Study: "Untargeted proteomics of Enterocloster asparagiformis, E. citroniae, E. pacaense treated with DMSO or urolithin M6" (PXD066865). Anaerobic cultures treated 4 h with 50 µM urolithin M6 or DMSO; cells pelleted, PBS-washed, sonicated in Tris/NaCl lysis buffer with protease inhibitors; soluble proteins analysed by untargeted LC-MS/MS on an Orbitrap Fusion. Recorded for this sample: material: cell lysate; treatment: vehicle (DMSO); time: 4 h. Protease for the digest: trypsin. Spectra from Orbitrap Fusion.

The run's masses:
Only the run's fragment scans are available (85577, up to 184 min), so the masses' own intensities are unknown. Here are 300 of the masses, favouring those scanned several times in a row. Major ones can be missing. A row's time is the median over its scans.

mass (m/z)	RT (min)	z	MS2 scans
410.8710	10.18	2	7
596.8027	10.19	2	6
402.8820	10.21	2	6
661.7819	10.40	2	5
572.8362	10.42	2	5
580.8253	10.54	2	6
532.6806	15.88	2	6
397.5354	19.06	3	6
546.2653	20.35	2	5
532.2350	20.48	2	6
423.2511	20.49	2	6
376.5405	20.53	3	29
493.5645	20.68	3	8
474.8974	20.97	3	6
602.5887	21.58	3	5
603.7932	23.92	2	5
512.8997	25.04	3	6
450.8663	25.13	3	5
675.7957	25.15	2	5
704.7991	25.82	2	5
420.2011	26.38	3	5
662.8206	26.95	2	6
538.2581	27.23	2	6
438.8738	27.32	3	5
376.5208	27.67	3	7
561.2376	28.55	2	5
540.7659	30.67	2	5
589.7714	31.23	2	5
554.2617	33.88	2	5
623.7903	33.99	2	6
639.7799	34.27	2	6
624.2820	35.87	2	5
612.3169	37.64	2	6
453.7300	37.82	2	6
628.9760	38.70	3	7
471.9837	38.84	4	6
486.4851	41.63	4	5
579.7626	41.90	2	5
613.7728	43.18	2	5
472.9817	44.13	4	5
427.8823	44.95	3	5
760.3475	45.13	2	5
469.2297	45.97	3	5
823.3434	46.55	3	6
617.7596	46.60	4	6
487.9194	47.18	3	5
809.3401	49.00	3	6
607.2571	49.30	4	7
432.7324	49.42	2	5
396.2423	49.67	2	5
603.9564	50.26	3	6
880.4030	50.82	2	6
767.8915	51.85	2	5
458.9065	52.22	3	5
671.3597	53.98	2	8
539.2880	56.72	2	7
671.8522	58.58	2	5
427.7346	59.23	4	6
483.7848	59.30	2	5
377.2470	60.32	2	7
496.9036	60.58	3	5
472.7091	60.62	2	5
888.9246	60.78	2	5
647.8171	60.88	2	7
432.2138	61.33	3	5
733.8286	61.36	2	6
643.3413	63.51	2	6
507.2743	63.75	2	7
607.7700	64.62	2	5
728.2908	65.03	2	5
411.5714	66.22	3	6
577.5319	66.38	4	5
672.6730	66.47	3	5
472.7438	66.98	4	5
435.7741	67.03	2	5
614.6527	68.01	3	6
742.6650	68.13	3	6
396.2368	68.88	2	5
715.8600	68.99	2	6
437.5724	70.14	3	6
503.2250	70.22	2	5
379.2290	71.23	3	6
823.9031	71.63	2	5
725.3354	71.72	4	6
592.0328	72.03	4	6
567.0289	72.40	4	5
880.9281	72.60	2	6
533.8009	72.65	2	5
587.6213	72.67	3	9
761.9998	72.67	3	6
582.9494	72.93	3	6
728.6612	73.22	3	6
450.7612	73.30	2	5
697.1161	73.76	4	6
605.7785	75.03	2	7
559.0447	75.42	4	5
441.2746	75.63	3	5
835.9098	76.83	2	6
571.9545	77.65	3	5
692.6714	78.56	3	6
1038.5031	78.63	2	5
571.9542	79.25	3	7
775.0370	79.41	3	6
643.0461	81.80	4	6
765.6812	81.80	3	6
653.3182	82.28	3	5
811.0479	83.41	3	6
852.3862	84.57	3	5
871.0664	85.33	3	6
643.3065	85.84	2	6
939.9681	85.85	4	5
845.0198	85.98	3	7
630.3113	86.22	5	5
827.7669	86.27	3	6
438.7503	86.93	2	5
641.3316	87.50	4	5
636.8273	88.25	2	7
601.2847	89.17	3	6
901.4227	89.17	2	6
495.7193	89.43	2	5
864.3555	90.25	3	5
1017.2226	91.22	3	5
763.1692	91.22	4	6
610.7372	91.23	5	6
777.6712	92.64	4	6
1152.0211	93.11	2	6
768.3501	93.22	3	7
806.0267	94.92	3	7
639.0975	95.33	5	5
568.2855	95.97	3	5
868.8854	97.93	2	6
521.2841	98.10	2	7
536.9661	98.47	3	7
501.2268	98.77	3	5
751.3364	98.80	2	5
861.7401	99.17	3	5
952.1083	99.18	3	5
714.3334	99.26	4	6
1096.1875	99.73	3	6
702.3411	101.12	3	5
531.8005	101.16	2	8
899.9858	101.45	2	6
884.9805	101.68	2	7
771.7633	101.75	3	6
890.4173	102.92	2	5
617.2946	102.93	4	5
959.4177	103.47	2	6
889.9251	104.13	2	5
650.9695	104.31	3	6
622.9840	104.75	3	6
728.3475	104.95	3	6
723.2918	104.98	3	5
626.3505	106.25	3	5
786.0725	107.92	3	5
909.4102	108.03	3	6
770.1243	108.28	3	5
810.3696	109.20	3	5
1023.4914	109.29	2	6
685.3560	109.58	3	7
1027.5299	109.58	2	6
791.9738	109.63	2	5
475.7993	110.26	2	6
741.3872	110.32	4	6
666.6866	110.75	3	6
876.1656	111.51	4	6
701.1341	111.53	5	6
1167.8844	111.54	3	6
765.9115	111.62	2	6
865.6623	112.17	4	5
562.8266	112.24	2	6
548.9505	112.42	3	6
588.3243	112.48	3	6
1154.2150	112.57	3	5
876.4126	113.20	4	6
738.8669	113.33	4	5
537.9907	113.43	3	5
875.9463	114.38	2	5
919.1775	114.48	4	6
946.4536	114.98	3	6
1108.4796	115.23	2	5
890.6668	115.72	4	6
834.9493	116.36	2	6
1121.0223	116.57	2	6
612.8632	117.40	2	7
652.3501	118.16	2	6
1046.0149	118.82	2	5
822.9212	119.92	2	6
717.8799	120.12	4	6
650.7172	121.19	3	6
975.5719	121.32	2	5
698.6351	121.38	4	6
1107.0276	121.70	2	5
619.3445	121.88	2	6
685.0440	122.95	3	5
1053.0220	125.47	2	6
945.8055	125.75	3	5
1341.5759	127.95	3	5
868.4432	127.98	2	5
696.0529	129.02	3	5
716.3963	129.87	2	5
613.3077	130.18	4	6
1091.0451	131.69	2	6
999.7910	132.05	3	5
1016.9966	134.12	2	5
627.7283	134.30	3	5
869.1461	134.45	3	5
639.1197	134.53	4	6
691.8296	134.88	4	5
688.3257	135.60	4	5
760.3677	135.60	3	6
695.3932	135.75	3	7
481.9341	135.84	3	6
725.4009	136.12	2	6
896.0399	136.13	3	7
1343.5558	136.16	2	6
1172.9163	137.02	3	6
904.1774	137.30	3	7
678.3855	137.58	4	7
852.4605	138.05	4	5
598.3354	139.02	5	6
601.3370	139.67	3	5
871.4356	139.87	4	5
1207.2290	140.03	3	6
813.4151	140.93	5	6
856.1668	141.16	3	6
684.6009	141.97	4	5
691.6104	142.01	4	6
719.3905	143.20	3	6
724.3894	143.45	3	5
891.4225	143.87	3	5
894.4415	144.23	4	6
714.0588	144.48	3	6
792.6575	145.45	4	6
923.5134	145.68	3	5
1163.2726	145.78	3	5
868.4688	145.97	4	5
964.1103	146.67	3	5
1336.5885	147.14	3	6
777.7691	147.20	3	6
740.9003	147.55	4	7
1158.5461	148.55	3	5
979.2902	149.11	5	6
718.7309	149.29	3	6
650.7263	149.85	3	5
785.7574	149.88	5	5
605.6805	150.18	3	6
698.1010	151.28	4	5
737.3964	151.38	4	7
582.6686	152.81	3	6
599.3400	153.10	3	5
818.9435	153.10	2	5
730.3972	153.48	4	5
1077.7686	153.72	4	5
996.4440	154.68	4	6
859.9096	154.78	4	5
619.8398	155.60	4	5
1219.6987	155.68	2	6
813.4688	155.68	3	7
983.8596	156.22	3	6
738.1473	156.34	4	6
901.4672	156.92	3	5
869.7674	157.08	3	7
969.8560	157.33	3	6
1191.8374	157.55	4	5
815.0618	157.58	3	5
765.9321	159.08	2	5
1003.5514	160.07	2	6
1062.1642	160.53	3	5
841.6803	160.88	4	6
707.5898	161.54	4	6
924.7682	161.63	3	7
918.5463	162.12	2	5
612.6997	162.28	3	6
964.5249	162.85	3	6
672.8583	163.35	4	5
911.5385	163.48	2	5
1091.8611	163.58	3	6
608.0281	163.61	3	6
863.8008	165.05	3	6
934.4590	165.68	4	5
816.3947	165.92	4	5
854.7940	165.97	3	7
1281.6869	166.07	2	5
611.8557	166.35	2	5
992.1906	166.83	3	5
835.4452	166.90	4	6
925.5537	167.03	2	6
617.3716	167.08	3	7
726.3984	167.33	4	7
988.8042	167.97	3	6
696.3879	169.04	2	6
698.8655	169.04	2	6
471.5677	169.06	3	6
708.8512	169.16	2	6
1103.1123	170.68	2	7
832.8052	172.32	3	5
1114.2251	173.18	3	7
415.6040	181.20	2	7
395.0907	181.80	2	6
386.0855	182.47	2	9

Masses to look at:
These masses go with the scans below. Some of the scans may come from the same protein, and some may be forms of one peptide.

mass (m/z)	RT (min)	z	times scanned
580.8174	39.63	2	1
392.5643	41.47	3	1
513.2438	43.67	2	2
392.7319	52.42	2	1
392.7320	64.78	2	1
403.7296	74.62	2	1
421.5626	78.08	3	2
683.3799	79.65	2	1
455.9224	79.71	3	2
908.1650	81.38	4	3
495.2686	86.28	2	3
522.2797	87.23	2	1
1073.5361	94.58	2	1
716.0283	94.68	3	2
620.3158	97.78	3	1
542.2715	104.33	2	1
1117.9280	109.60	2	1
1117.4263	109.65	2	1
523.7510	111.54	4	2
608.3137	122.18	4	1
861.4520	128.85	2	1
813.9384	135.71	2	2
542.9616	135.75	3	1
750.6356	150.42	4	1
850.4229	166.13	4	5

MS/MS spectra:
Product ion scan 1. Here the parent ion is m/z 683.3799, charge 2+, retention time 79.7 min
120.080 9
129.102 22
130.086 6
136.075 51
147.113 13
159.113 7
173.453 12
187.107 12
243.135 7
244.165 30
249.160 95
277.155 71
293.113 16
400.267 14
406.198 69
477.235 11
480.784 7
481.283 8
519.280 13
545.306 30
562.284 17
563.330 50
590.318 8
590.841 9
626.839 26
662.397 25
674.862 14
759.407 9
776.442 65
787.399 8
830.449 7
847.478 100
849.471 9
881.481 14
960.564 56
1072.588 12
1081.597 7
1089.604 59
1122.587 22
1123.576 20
Proposed peptides:
1. LYELANVYRPK, probability 0.99
Fragment matches: y1 147.11 | y2 244.17 | y3 400.27 | y4 563.33 | y5 662.40 | y6 776.44 | y7 847.48 | y8 960.56 | y8++ 480.78 | y9 1089.60 | y9++ 545.31 | y10++ 626.84 | b2 277.16 | b3 406.20 | b4 519.28 | b5 590.32 | b9 1122.59 | y1-H2O 129.10 | y1-NH3 130.09 | y7-NH3 830.45 | y9-NH3 1072.59 | a2 249.16 | parent-NH3++ 674.86 | internal-EL 243.14 | internal-YE 293.11 | internal-YELA 477.24 | immonium Y 136.08 | y8++ M+1 481.28

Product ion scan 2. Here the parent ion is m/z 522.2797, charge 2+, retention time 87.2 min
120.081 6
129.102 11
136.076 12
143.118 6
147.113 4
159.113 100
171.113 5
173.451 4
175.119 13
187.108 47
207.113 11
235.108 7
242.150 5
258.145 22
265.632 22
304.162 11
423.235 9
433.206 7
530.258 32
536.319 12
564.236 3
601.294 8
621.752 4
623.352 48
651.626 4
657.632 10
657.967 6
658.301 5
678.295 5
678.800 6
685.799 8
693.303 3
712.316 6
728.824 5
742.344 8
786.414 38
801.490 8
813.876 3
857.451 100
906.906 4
Proposed peptides:
1. SVAYSITFR, probability 0.99
Fragment matches: y1 175.12 | y3 423.24 | y4 536.32 | y5 623.35 | y6 786.41 | y7 857.45 | b2 187.11 | b3 258.15 | a2 159.11 | internal-VA-CO 143.12 | internal-VA 171.11 | internal-AY-CO 207.11 | internal-AY 235.11 | immonium F 120.08 | immonium Y 136.08

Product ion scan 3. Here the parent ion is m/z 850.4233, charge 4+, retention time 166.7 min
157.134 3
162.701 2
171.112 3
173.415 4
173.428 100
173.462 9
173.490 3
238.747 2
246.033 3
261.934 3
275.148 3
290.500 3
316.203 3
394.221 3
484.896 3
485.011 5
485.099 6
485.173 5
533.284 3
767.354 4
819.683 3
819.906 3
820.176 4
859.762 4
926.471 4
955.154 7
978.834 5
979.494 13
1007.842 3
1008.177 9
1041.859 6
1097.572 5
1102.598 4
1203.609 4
Proposed peptides: unknown

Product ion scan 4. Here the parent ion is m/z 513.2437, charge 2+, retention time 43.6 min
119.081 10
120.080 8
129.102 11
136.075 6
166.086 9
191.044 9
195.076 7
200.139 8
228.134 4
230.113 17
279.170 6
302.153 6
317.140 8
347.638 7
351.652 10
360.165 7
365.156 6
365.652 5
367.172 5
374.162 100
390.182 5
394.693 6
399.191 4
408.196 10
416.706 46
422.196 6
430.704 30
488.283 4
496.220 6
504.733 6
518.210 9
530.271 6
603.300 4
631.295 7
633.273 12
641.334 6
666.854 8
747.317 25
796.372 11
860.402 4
Proposed peptides:
1. TQHEHNIF, probability 0.99
Fragment matches: y1 166.09 | y2 279.17 | y4 530.27 | y6 796.37 | b2 230.11 | b3 367.17 | b4 496.22 | b5 633.27 | b5++ 317.14 | b6 747.32 | b6++ 374.16 | b7 860.40 | b7++ 430.70 | b6-H2O++ 365.16 | b6-NH3++ 365.65 | parent-NH3++ 504.73 | internal-NI-CO 200.14 | internal-NI 228.13 | internal-HEHN 518.21 | immonium F 120.08

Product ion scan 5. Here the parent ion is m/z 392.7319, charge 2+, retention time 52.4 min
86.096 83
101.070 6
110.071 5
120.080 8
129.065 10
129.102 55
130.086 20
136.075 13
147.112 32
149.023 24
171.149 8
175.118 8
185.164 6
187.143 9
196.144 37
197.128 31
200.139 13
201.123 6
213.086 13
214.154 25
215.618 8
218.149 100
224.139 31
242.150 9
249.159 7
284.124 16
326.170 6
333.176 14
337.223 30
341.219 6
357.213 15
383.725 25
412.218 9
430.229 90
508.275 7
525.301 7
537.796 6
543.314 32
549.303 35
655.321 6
Proposed peptides:
1. QILPDAK, probability 0.99
Fragment matches: y1 147.11 | y2 218.15 | y3 333.18 | y4 430.23 | y4++ 215.62 | y5 543.31 | b2 242.15 | y1-H2O 129.10 | y1-NH3 130.09 | y2-H2O 200.14 | y2-NH3 201.12 | y4-H2O 412.22 | y5-H2O 525.30 | b2-H2O 224.14 | b3-H2O 337.22 | b5-H2O 549.30 | a1 101.07 | a2 214.15 | parent-H2O++ 383.73 | internal-PD 213.09 | internal-PDA 284.12 | internal-LPD 326.17 | immonium L/I 86.10

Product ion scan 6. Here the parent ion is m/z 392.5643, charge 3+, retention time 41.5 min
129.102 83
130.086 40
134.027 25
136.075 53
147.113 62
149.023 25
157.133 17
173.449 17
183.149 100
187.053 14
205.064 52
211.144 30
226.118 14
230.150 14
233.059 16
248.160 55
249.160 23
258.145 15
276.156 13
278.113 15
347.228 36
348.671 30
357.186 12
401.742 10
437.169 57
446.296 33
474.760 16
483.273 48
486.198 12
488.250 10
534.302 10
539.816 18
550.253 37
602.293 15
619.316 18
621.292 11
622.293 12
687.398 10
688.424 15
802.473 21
Proposed peptides:
1. PIYEIRKEK, probability 0.99
Fragment matches: y1 147.11 | y2 276.16 | y6 802.47 | y6++ 401.74 | y7++ 483.27 | y8++ 539.82 | b2 211.14 | y1-H2O 129.10 | y1-NH3 130.09 | y2-H2O 258.15 | y7-NH3++ 474.76 | a2 183.15 | immonium Y 136.08

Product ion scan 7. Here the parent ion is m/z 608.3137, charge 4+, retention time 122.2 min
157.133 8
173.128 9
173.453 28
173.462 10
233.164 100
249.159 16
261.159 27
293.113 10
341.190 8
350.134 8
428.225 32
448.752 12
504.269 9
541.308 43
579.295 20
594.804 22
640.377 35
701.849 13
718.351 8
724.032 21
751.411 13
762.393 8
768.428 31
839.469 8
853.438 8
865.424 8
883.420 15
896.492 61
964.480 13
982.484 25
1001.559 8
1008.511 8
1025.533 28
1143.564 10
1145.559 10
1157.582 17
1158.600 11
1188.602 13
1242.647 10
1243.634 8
Proposed peptides:
1. FLESYKLFDVYEGAQVLSGHK, probability 0.99
Fragment matches: y3 341.19 | y4 428.23 | y5 541.31 | y6 640.38 | y7 768.43 | y8 839.47 | y9 896.49 | y9++ 448.75 | y10 1025.53 | y11 1188.60 | y11++ 594.80 | y13++ 701.85 | y19+++ 724.03 | b2 261.16 | b9 1143.56 | b10 1242.65 | y7-NH3 751.41 | y10-NH3 1008.51 | y10-H2O++ 504.27 | a2 233.16 | internal-YE 293.11 | internal-YEG 350.13

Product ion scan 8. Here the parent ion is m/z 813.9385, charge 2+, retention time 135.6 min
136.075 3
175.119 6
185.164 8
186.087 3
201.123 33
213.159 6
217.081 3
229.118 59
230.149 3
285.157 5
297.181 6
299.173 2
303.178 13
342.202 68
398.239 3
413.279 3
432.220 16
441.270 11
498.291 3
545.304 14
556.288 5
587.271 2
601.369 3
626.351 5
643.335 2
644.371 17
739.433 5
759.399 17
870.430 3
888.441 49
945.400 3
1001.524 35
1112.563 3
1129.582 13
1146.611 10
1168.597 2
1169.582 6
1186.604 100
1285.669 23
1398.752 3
Proposed peptides:
1. DILVGQIEDVIEQR, probability 0.99
Fragment matches: y1 175.12 | y2 303.18 | y3 432.22 | y4 545.30 | y5 644.37 | y6 759.40 | y7 888.44 | y8 1001.52 | y9 1129.58 | y10 1186.60 | y11 1285.67 | y11++ 643.34 | y12 1398.75 | b2 229.12 | b3 342.20 | b4 441.27 | b5 498.29 | b6 626.35 | b7 739.43 | y7-H2O 870.43 | y9-NH3 1112.56 | y9-H2O++ 556.29 | y10-H2O 1168.60 | y10-NH3 1169.58 | a2 201.12 | internal-LV-CO 185.16 | internal-GQ 186.09 | internal-LV 213.16 | internal-VGQ 285.16 | internal-GQI 299.17 | internal-LVGQ 398.24

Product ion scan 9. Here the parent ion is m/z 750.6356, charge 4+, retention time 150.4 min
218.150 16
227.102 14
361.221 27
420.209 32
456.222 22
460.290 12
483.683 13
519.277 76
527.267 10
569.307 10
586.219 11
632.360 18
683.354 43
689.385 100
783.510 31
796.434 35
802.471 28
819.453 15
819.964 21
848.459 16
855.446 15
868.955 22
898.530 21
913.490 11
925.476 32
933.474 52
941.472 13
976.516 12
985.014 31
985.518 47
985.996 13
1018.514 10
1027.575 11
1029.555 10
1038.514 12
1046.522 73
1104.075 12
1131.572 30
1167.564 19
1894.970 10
Proposed peptides: none found

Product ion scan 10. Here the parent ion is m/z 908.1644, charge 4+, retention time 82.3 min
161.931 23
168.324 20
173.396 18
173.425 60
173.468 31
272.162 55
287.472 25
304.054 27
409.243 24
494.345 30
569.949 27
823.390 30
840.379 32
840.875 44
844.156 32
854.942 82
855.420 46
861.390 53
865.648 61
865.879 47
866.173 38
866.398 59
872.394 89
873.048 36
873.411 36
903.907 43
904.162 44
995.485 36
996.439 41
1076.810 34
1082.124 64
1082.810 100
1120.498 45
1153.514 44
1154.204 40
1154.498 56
Proposed peptides: unassigned

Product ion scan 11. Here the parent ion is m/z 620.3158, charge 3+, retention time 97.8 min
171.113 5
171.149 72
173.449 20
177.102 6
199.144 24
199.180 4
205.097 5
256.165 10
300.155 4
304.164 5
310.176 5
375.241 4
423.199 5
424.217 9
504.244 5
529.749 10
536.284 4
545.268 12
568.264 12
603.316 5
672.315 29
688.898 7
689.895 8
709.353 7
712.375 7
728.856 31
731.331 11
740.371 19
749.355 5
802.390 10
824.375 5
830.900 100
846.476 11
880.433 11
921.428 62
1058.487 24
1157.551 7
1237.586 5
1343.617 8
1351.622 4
Proposed peptides:
1. VVGFLGEVHPDVADNYK, probability 0.99
Fragment matches: y2 310.18 | y3 424.22 | y6 709.35 | y7 824.38 | y8 921.43 | y9 1058.49 | y9++ 529.75 | y10 1157.55 | y12 1343.62 | y12++ 672.32 | y13++ 728.86 | y14++ 802.39 | y15++ 830.90 | y16++ 880.43 | b2 199.14 | b3 256.17 | a2 171.15 | internal-LG 171.11 | internal-GF-CO 177.10 | internal-GF 205.10 | internal-LGE 300.16 | internal-VGF 304.16 | internal-GEVH 423.20

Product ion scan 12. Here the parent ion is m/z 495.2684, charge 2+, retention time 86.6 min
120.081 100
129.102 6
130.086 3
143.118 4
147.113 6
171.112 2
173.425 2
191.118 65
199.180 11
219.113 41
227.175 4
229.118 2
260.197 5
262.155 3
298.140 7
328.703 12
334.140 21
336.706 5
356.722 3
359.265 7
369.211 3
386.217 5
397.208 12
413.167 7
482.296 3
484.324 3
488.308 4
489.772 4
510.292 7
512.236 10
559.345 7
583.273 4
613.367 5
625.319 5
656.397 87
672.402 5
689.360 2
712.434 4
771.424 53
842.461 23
Proposed peptides: unassigned

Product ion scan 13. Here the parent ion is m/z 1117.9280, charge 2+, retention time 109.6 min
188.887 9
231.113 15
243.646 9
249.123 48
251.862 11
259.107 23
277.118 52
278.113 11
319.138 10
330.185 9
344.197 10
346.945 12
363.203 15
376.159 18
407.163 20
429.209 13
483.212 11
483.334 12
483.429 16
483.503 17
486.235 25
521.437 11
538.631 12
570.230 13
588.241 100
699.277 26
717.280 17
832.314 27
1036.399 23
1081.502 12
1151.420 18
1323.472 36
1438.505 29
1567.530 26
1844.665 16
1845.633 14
Proposed peptides:
1. EFIGGYEDGDDGFDEPDGHY with an M+1 precursor, probability 0.99
Fragment matches: y2 319.14 | y3 376.16 | y5 588.24 | y6 717.28 | y7 832.31 | y9 1036.40 | y10 1151.42 | y12 1323.47 | y13 1438.51 | y14 1567.53 | y17 1844.67 | b2 277.12 | y5-H2O 570.23 | y6-H2O 699.28 | b2-H2O 259.11 | b4-H2O 429.21 | b5-H2O 486.24 | a2 249.12 | internal-GGY 278.11 | internal-PDGH 407.16

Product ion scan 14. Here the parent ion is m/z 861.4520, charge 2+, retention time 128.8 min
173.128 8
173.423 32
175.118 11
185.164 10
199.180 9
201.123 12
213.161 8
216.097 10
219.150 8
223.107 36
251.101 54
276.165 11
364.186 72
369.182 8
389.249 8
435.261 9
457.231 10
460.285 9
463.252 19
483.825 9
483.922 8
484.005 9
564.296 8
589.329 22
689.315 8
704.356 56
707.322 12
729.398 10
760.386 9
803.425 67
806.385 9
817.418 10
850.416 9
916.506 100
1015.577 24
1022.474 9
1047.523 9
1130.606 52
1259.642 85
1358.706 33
Proposed peptides:
1. SYLVEDVLVDEAITR, probability 0.99
Fragment matches: y1 175.12 | y2 276.17 | y3 389.25 | y4 460.29 | y5 589.33 | y6 704.36 | y7 803.43 | y8 916.51 | y9 1015.58 | y10 1130.61 | y11 1259.64 | y12 1358.71 | b2 251.10 | b3 364.19 | b4 463.25 | b6 707.32 | b7 806.39 | b6-H2O 689.32 | a2 223.11 | a4 435.26 | internal-LV-CO 185.16 | internal-LV 213.16 | internal-LVED 457.23

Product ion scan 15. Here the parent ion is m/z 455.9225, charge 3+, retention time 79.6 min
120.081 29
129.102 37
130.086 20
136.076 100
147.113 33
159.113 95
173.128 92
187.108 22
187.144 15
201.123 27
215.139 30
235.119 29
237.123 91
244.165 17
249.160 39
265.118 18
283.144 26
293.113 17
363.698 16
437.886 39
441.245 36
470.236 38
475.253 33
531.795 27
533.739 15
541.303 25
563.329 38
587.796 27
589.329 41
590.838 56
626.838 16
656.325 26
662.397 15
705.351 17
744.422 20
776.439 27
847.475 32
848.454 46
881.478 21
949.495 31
Same neutral mass as scan 1, in a different charge state and at about the same time. Shared peaks include that scan's y1, y2, y4, y5, y6, y7 and y10++.
Proposed peptides:
1. LYELANVYRPK, probability 0.99
Fragment matches: y1 147.11 | y2 244.17 | y4 563.33 | y5 662.40 | y6 776.44 | y7 847.48 | y10++ 626.84 | y1-H2O 129.10 | y1-NH3 130.09 | a2 249.16 | immonium Y 136.08

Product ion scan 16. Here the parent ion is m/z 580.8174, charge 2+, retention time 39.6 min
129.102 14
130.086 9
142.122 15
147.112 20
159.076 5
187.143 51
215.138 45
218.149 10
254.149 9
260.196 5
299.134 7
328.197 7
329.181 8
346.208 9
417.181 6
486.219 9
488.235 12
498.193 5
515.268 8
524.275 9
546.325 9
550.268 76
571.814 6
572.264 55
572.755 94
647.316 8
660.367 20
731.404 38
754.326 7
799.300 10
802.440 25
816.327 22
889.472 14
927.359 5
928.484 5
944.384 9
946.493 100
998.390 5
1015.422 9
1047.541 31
Proposed peptides:
1. ITGSAANSQALK, probability 0.99
Fragment matches: y1 147.11 | y2 260.20 | y5 546.33 | y6 660.37 | y7 731.40 | y8 802.44 | y9 889.47 | y10 946.49 | y11 1047.54 | y11++ 524.28 | b2 215.14 | y1-H2O 129.10 | y1-NH3 130.09 | y10-H2O 928.48 | y11-H2O++ 515.27 | b3-H2O 254.15 | a2 187.14 | parent-H2O++ 571.81 | internal-TG 159.08

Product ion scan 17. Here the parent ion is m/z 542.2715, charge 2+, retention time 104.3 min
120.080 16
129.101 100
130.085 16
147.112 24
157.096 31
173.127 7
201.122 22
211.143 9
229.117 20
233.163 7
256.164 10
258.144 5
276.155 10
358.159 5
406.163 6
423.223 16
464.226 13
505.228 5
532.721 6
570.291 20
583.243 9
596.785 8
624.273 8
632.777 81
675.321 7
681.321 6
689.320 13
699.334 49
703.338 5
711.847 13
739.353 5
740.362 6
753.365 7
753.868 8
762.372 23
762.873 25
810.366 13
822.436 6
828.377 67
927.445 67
Proposed peptides:
1. GVVEEFFEK, probability 0.99
Fragment matches: y1 147.11 | y2 276.16 | y3 423.22 | y4 570.29 | y5 699.33 | y6 828.38 | y7 927.45 | y7++ 464.23 | b2 157.10 | b3 256.16 | y1-NH3 130.09 | y2-H2O 258.14 | y5-H2O 681.32 | y6-H2O 810.37 | a2 129.10 | internal-VE-CO 201.12 | internal-VE 229.12 | internal-VEE 358.16 | internal-EEF 406.16 | internal-VEEF 505.23 | immonium F 120.08

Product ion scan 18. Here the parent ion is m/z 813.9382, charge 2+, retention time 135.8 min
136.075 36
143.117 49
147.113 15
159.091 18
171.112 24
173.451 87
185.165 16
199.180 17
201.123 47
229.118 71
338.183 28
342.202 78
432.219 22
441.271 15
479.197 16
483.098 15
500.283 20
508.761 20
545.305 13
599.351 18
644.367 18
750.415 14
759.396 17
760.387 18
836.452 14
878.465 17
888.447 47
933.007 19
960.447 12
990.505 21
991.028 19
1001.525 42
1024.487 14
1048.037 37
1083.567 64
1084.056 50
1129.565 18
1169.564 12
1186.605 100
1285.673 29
The same precursor as scan 8 and at about the same time. The peaks in common include that scan's y3, y4, y5, y6, y7, y8, y10 and y11.
Proposed peptides:
1. DILVGQIEDVIEQR, probability 0.99
Fragment matches: y3 432.22 | y4 545.31 | y5 644.37 | y6 759.40 | y7 888.45 | y8 1001.53 | y10 1186.61 | y11 1285.67 | b2 229.12 | b3 342.20 | b4 441.27 | y10-NH3 1169.56 | a2 201.12

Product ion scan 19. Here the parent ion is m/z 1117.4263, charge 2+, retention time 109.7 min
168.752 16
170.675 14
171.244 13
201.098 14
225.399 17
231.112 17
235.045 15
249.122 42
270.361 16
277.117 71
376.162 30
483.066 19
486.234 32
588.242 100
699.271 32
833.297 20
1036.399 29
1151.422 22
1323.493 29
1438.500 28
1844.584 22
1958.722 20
Proposed peptides:
1. EFIGGYEDGDDGFDEPDGHY, probability 0.90
Fragment matches: y3 376.16 | y5 588.24 | y9 1036.40 | y10 1151.42 | y12 1323.49 | y13 1438.50 | b2 277.12 | y6-H2O 699.27 | b5-H2O 486.23 | a2 249.12

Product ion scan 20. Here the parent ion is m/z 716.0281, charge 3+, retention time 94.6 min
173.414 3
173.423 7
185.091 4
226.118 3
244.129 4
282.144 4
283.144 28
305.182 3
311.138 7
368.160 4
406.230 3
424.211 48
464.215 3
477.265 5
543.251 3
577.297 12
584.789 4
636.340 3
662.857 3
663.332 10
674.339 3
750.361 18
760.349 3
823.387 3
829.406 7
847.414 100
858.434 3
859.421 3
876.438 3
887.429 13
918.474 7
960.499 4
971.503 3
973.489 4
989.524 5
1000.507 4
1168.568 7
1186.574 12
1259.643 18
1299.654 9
Proposed peptides:
1. FYGYDKIPTTLPSGEATTGK, probability 0.99
Fragment matches: y3 305.18 | y4 406.23 | y5 477.27 | y7 663.33 | y8 750.36 | y9 847.41 | y9++ 424.21 | y10 960.50 | y13 1259.64 | y18++ 918.47 | b2 311.14 | b3 368.16 | b7 887.43 | b10 1186.57 | b11 1299.65 | y9-H2O 829.41 | b10-H2O 1168.57 | b10-H2O++ 584.79 | a2 283.14 | internal-PS 185.09 | internal-DK 244.13 | internal-GYDK 464.22

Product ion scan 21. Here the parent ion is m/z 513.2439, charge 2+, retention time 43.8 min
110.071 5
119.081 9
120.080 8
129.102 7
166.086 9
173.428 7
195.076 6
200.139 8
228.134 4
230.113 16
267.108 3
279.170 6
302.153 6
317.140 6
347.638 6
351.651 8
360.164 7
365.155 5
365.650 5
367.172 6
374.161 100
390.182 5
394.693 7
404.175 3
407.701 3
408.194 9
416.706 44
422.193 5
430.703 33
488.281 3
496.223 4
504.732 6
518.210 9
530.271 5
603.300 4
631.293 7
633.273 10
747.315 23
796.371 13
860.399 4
Same precursor as scan 4 and at about the same time. Shared peaks include scan 4's b6, b6++, b7, b7++, y1, y2, y4 and y6.
Proposed peptides:
1. TQHEHNIF, probability 0.99
Fragment matches: y1 166.09 | y2 279.17 | y4 530.27 | y6 796.37 | b2 230.11 | b3 367.17 | b5 633.27 | b5++ 317.14 | b6 747.32 | b6++ 374.16 | b7 860.40 | b7++ 430.70 | b6-H2O++ 365.16 | b6-NH3++ 365.65 | b7-NH3++ 422.19 | parent-NH3++ 504.73 | internal-NI-CO 200.14 | internal-NI 228.13 | internal-HE 267.11 | internal-HEHN 518.21 | immonium H 110.07 | immonium F 120.08

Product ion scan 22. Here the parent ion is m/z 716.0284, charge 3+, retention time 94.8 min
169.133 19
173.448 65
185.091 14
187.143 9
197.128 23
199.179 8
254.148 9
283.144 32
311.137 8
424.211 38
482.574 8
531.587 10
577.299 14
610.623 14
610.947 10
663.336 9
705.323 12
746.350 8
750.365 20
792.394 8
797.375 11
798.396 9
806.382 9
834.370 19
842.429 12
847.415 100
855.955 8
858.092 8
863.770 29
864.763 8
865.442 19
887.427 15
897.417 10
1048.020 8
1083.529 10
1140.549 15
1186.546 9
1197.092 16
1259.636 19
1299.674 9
The same precursor as scan 20 and at about the same time. Shared peaks include scan 20's b2, b7, b11, y7, y8, y9, y9++ and y13.
Proposed peptides:
1. FYGYDKIPTTLPSGEATTGK, probability 0.90
Fragment matches: y7 663.34 | y8 750.37 | y9 847.42 | y9++ 424.21 | y13 1259.64 | b2 311.14 | b7 887.43 | b11 1299.67 | a2 283.14

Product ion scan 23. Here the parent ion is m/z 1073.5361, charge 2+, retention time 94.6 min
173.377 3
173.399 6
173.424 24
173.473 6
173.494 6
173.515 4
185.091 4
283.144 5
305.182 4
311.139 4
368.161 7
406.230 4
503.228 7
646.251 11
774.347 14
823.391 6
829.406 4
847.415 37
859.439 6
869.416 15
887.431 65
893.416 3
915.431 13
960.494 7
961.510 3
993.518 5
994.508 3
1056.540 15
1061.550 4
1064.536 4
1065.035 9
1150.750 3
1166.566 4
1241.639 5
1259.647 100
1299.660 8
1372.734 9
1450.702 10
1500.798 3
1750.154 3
The same neutral mass as scan 20, at another charge and at about the same time. Shared peaks include scan 20's b3, b7, b11, y3, y4, y9, y10 and y13.
Proposed peptides:
1. FYGYDKIPTTLPSGEATTGK, probability 0.99
Fragment matches: y3 305.18 | y4 406.23 | y9 847.42 | y10 960.49 | y11 1061.55 | y13 1259.65 | y14 1372.73 | b2 311.14 | b3 368.16 | b5 646.25 | b6 774.35 | b7 887.43 | b11 1299.66 | y9-H2O 829.41 | y13-H2O 1241.64 | b7-H2O 869.42 | a2 283.14 | a7 859.44 | parent-H2O++ 1064.54 | parent-NH3++ 1065.04 | internal-PS 185.09

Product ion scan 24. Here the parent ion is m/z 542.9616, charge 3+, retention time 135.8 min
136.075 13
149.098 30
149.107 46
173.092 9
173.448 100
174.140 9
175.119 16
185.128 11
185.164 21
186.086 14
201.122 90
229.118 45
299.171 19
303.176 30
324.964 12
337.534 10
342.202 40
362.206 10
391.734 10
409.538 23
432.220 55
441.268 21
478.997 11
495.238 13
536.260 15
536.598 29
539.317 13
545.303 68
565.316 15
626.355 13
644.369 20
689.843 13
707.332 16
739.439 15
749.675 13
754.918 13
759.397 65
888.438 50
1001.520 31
The same neutral mass as scan 8, at another charge and at about the same time. Shared peaks include scan 8's y1, y2, y3, y4, y5, y6, y7 and y8.
Proposed peptides:
1. DILVGQIEDVIEQR, probability 0.99
Fragment matches: y1 175.12 | y2 303.18 | y3 432.22 | y4 545.30 | y5 644.37 | y6 759.40 | y7 888.44 | y8 1001.52 | b2 229.12 | b3 342.20 | b4 441.27 | b6 626.36 | b7 739.44 | a2 201.12 | internal-GQ 186.09 | internal-GQI 299.17

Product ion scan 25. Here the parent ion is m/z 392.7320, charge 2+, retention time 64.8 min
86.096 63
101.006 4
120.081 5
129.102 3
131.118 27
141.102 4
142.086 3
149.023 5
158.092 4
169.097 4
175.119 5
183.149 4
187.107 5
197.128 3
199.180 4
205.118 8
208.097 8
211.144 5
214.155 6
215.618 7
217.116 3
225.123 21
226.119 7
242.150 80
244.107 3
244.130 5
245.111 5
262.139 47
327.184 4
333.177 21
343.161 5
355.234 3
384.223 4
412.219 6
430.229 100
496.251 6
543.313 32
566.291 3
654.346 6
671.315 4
Same precursor as scan 5, but 12 min later. Recurring here: that scan's b2, y3, y4, y4++ and y5.
Proposed peptides:
1. QILPDAK, probability 0.60
2. QILPADK, probability 0.10
The peaks leave doubt about the order of one residue pair.
Fragment matches (top candidate): y3 333.18 | y4 430.23 | y4++ 215.62 | y5 543.31 | b2 242.15 | b3 355.23 | y1-H2O 129.10 | y4-H2O 412.22 | b2-NH3 225.12 | a2 214.16 | internal-LP-CO 183.15 | internal-LP 211.14 | immonium L/I 86.10

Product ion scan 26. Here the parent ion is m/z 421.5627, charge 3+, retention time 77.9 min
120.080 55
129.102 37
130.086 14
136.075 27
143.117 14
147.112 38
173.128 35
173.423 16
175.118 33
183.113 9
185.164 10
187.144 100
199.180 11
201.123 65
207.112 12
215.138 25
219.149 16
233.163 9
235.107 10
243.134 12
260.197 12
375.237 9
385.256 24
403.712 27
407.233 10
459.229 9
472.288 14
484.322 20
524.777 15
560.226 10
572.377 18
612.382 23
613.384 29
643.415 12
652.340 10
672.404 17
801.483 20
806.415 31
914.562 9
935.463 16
Proposed peptides:
1. KEGYDVSVPLR, probability 0.60
Fragment matches: y1 175.12 | y3 385.26 | y4 484.32 | immonium Y 136.08

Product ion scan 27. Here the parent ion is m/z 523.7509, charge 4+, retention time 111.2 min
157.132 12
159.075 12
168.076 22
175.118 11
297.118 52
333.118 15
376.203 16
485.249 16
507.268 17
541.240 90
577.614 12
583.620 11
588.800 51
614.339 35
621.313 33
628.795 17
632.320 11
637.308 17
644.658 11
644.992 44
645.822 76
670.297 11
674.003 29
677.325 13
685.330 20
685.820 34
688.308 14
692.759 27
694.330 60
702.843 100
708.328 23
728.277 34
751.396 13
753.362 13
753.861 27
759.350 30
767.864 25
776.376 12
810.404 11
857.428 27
Proposed peptides: unidentified

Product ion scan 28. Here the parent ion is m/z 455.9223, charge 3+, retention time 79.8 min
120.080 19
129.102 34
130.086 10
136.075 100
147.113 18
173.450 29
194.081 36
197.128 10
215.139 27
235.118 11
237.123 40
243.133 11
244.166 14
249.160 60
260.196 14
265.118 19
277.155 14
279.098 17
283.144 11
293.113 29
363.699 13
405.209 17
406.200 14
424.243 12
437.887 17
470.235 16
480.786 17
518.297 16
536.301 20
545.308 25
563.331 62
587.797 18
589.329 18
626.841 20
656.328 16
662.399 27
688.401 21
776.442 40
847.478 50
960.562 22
Same neutral mass as scan 1, in a different charge state and at about the same time. The peaks in common include that scan's y4, y5, y6, y7, y8, y8++, y9++ and y10++.
Proposed peptides:
1. LYELANVYRPK, probability 0.99
Fragment matches: y1 147.11 | y2 244.17 | y4 563.33 | y5 662.40 | y6 776.44 | y7 847.48 | y7++ 424.24 | y8 960.56 | y8++ 480.79 | y9++ 545.31 | y10++ 626.84 | b2 277.16 | b3 406.20 | y1-H2O 129.10 | y1-NH3 130.09 | y9-H2O++ 536.30 | a2 249.16 | internal-EL-CO 215.14 | internal-EL 243.13 | internal-YE-CO 265.12 | internal-YE 293.11 | immonium Y 136.08

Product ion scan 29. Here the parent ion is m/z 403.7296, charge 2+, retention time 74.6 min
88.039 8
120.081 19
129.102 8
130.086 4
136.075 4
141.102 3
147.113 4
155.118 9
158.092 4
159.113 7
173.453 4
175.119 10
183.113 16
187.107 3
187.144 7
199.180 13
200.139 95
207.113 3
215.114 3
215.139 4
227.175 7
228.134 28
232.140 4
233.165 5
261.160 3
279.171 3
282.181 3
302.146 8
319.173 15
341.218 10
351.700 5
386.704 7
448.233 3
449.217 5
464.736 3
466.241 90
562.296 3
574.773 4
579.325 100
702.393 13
Proposed peptides:
1. NLIFSGR, probability 0.99
Fragment matches: y1 175.12 | y2 232.14 | y3 319.17 | y4 466.24 | y5 579.33 | b2 228.13 | b3 341.22 | y1-NH3 158.09 | y2-NH3 215.11 | y3-NH3 302.15 | y4-H2O 448.23 | y4-NH3 449.22 | y5-NH3 562.30 | a2 200.14 | internal-LI-CO 199.18 | internal-LI 227.18 | internal-IF-CO 233.17 | internal-IF 261.16 | immonium F 120.08

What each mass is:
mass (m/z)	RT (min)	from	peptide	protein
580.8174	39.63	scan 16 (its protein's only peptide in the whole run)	ITGSAANSQALK	Nitroreductase family protein (A0ABV1D8S2) (rests on one peptide)
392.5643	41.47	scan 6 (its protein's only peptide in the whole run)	PIYEIRKEK	Uncharacterized protein (A0AA41FJU8) (rests on one peptide)
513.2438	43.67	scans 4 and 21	TQHEHNIF	QueT transporter family protein (A0ABV1D8F9)
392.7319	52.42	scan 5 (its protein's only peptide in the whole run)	QILPDAK	ABC transporter substrate-binding protein (A0ABV1DHP4) (rests on one peptide)
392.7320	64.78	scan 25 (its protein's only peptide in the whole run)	QILPDAK (uncertain)	ABC transporter substrate-binding protein (A0ABV1DHP4), if the peptide is right (rests on one peptide)
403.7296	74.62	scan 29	NLIFSGR	QueT transporter family protein (A0ABV1D8F9)
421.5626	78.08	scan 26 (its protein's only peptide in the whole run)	KEGYDVSVPLR (uncertain)	M20/M25/M40 family metallo-hydrolase (A0AA41K6F7), if the peptide is right (rests on one peptide)
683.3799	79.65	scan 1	LYELANVYRPK	pheT
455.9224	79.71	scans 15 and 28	LYELANVYRPK	pheT
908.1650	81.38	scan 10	unlabelled	-
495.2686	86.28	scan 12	unlabelled	-
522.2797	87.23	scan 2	SVAYSITFR	pheT
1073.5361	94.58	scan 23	FYGYDKIPTTLPSGEATTGK	pheT
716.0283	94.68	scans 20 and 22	FYGYDKIPTTLPSGEATTGK	pheT
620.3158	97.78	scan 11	VVGFLGEVHPDVADNYK	pheT
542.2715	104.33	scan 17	GVVEEFFEK	pheT
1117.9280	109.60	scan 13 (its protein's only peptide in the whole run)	EFIGGYEDGDDGFDEPDGHY with an M+1 precursor	PH domain-containing protein (A0ABV1DBI5) (rests on one peptide)
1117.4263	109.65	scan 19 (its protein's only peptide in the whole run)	EFIGGYEDGDDGFDEPDGHY	PH domain-containing protein (A0ABV1DBI5) (rests on one peptide)
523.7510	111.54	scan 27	unlabelled	-
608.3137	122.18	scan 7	FLESYKLFDVYEGAQVLSGHK	pheT
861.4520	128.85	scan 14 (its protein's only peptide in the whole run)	SYLVEDVLVDEAITR	FeoA domain protein (C0D8W5) (rests on one peptide)
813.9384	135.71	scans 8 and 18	DILVGQIEDVIEQR	pheT
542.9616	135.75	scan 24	DILVGQIEDVIEQR	pheT
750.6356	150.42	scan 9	unlabelled	-
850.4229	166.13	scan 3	unlabelled	-

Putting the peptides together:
- Scans 1, 2, 7, 8, 11, 15, 17, 18, 20, 22, 23, 24 and 28: 7 peptides of Phenylalanine--tRNA ligase beta subunit (pheT, A0ABV2FTR0, Enterocloster citroniae). These scans cover residues 487-506, 593-603, 632-640, 672-688, 733-746 and 750-779 of its 810 residues.
- Scans 4, 21 and 29: 2 peptides of QueT transporter family protein (WMQ36_16970, A0ABV1D8F9, Enterocloster hominis). These scans cover residues 157-163 and 167-174 of its 174 residues.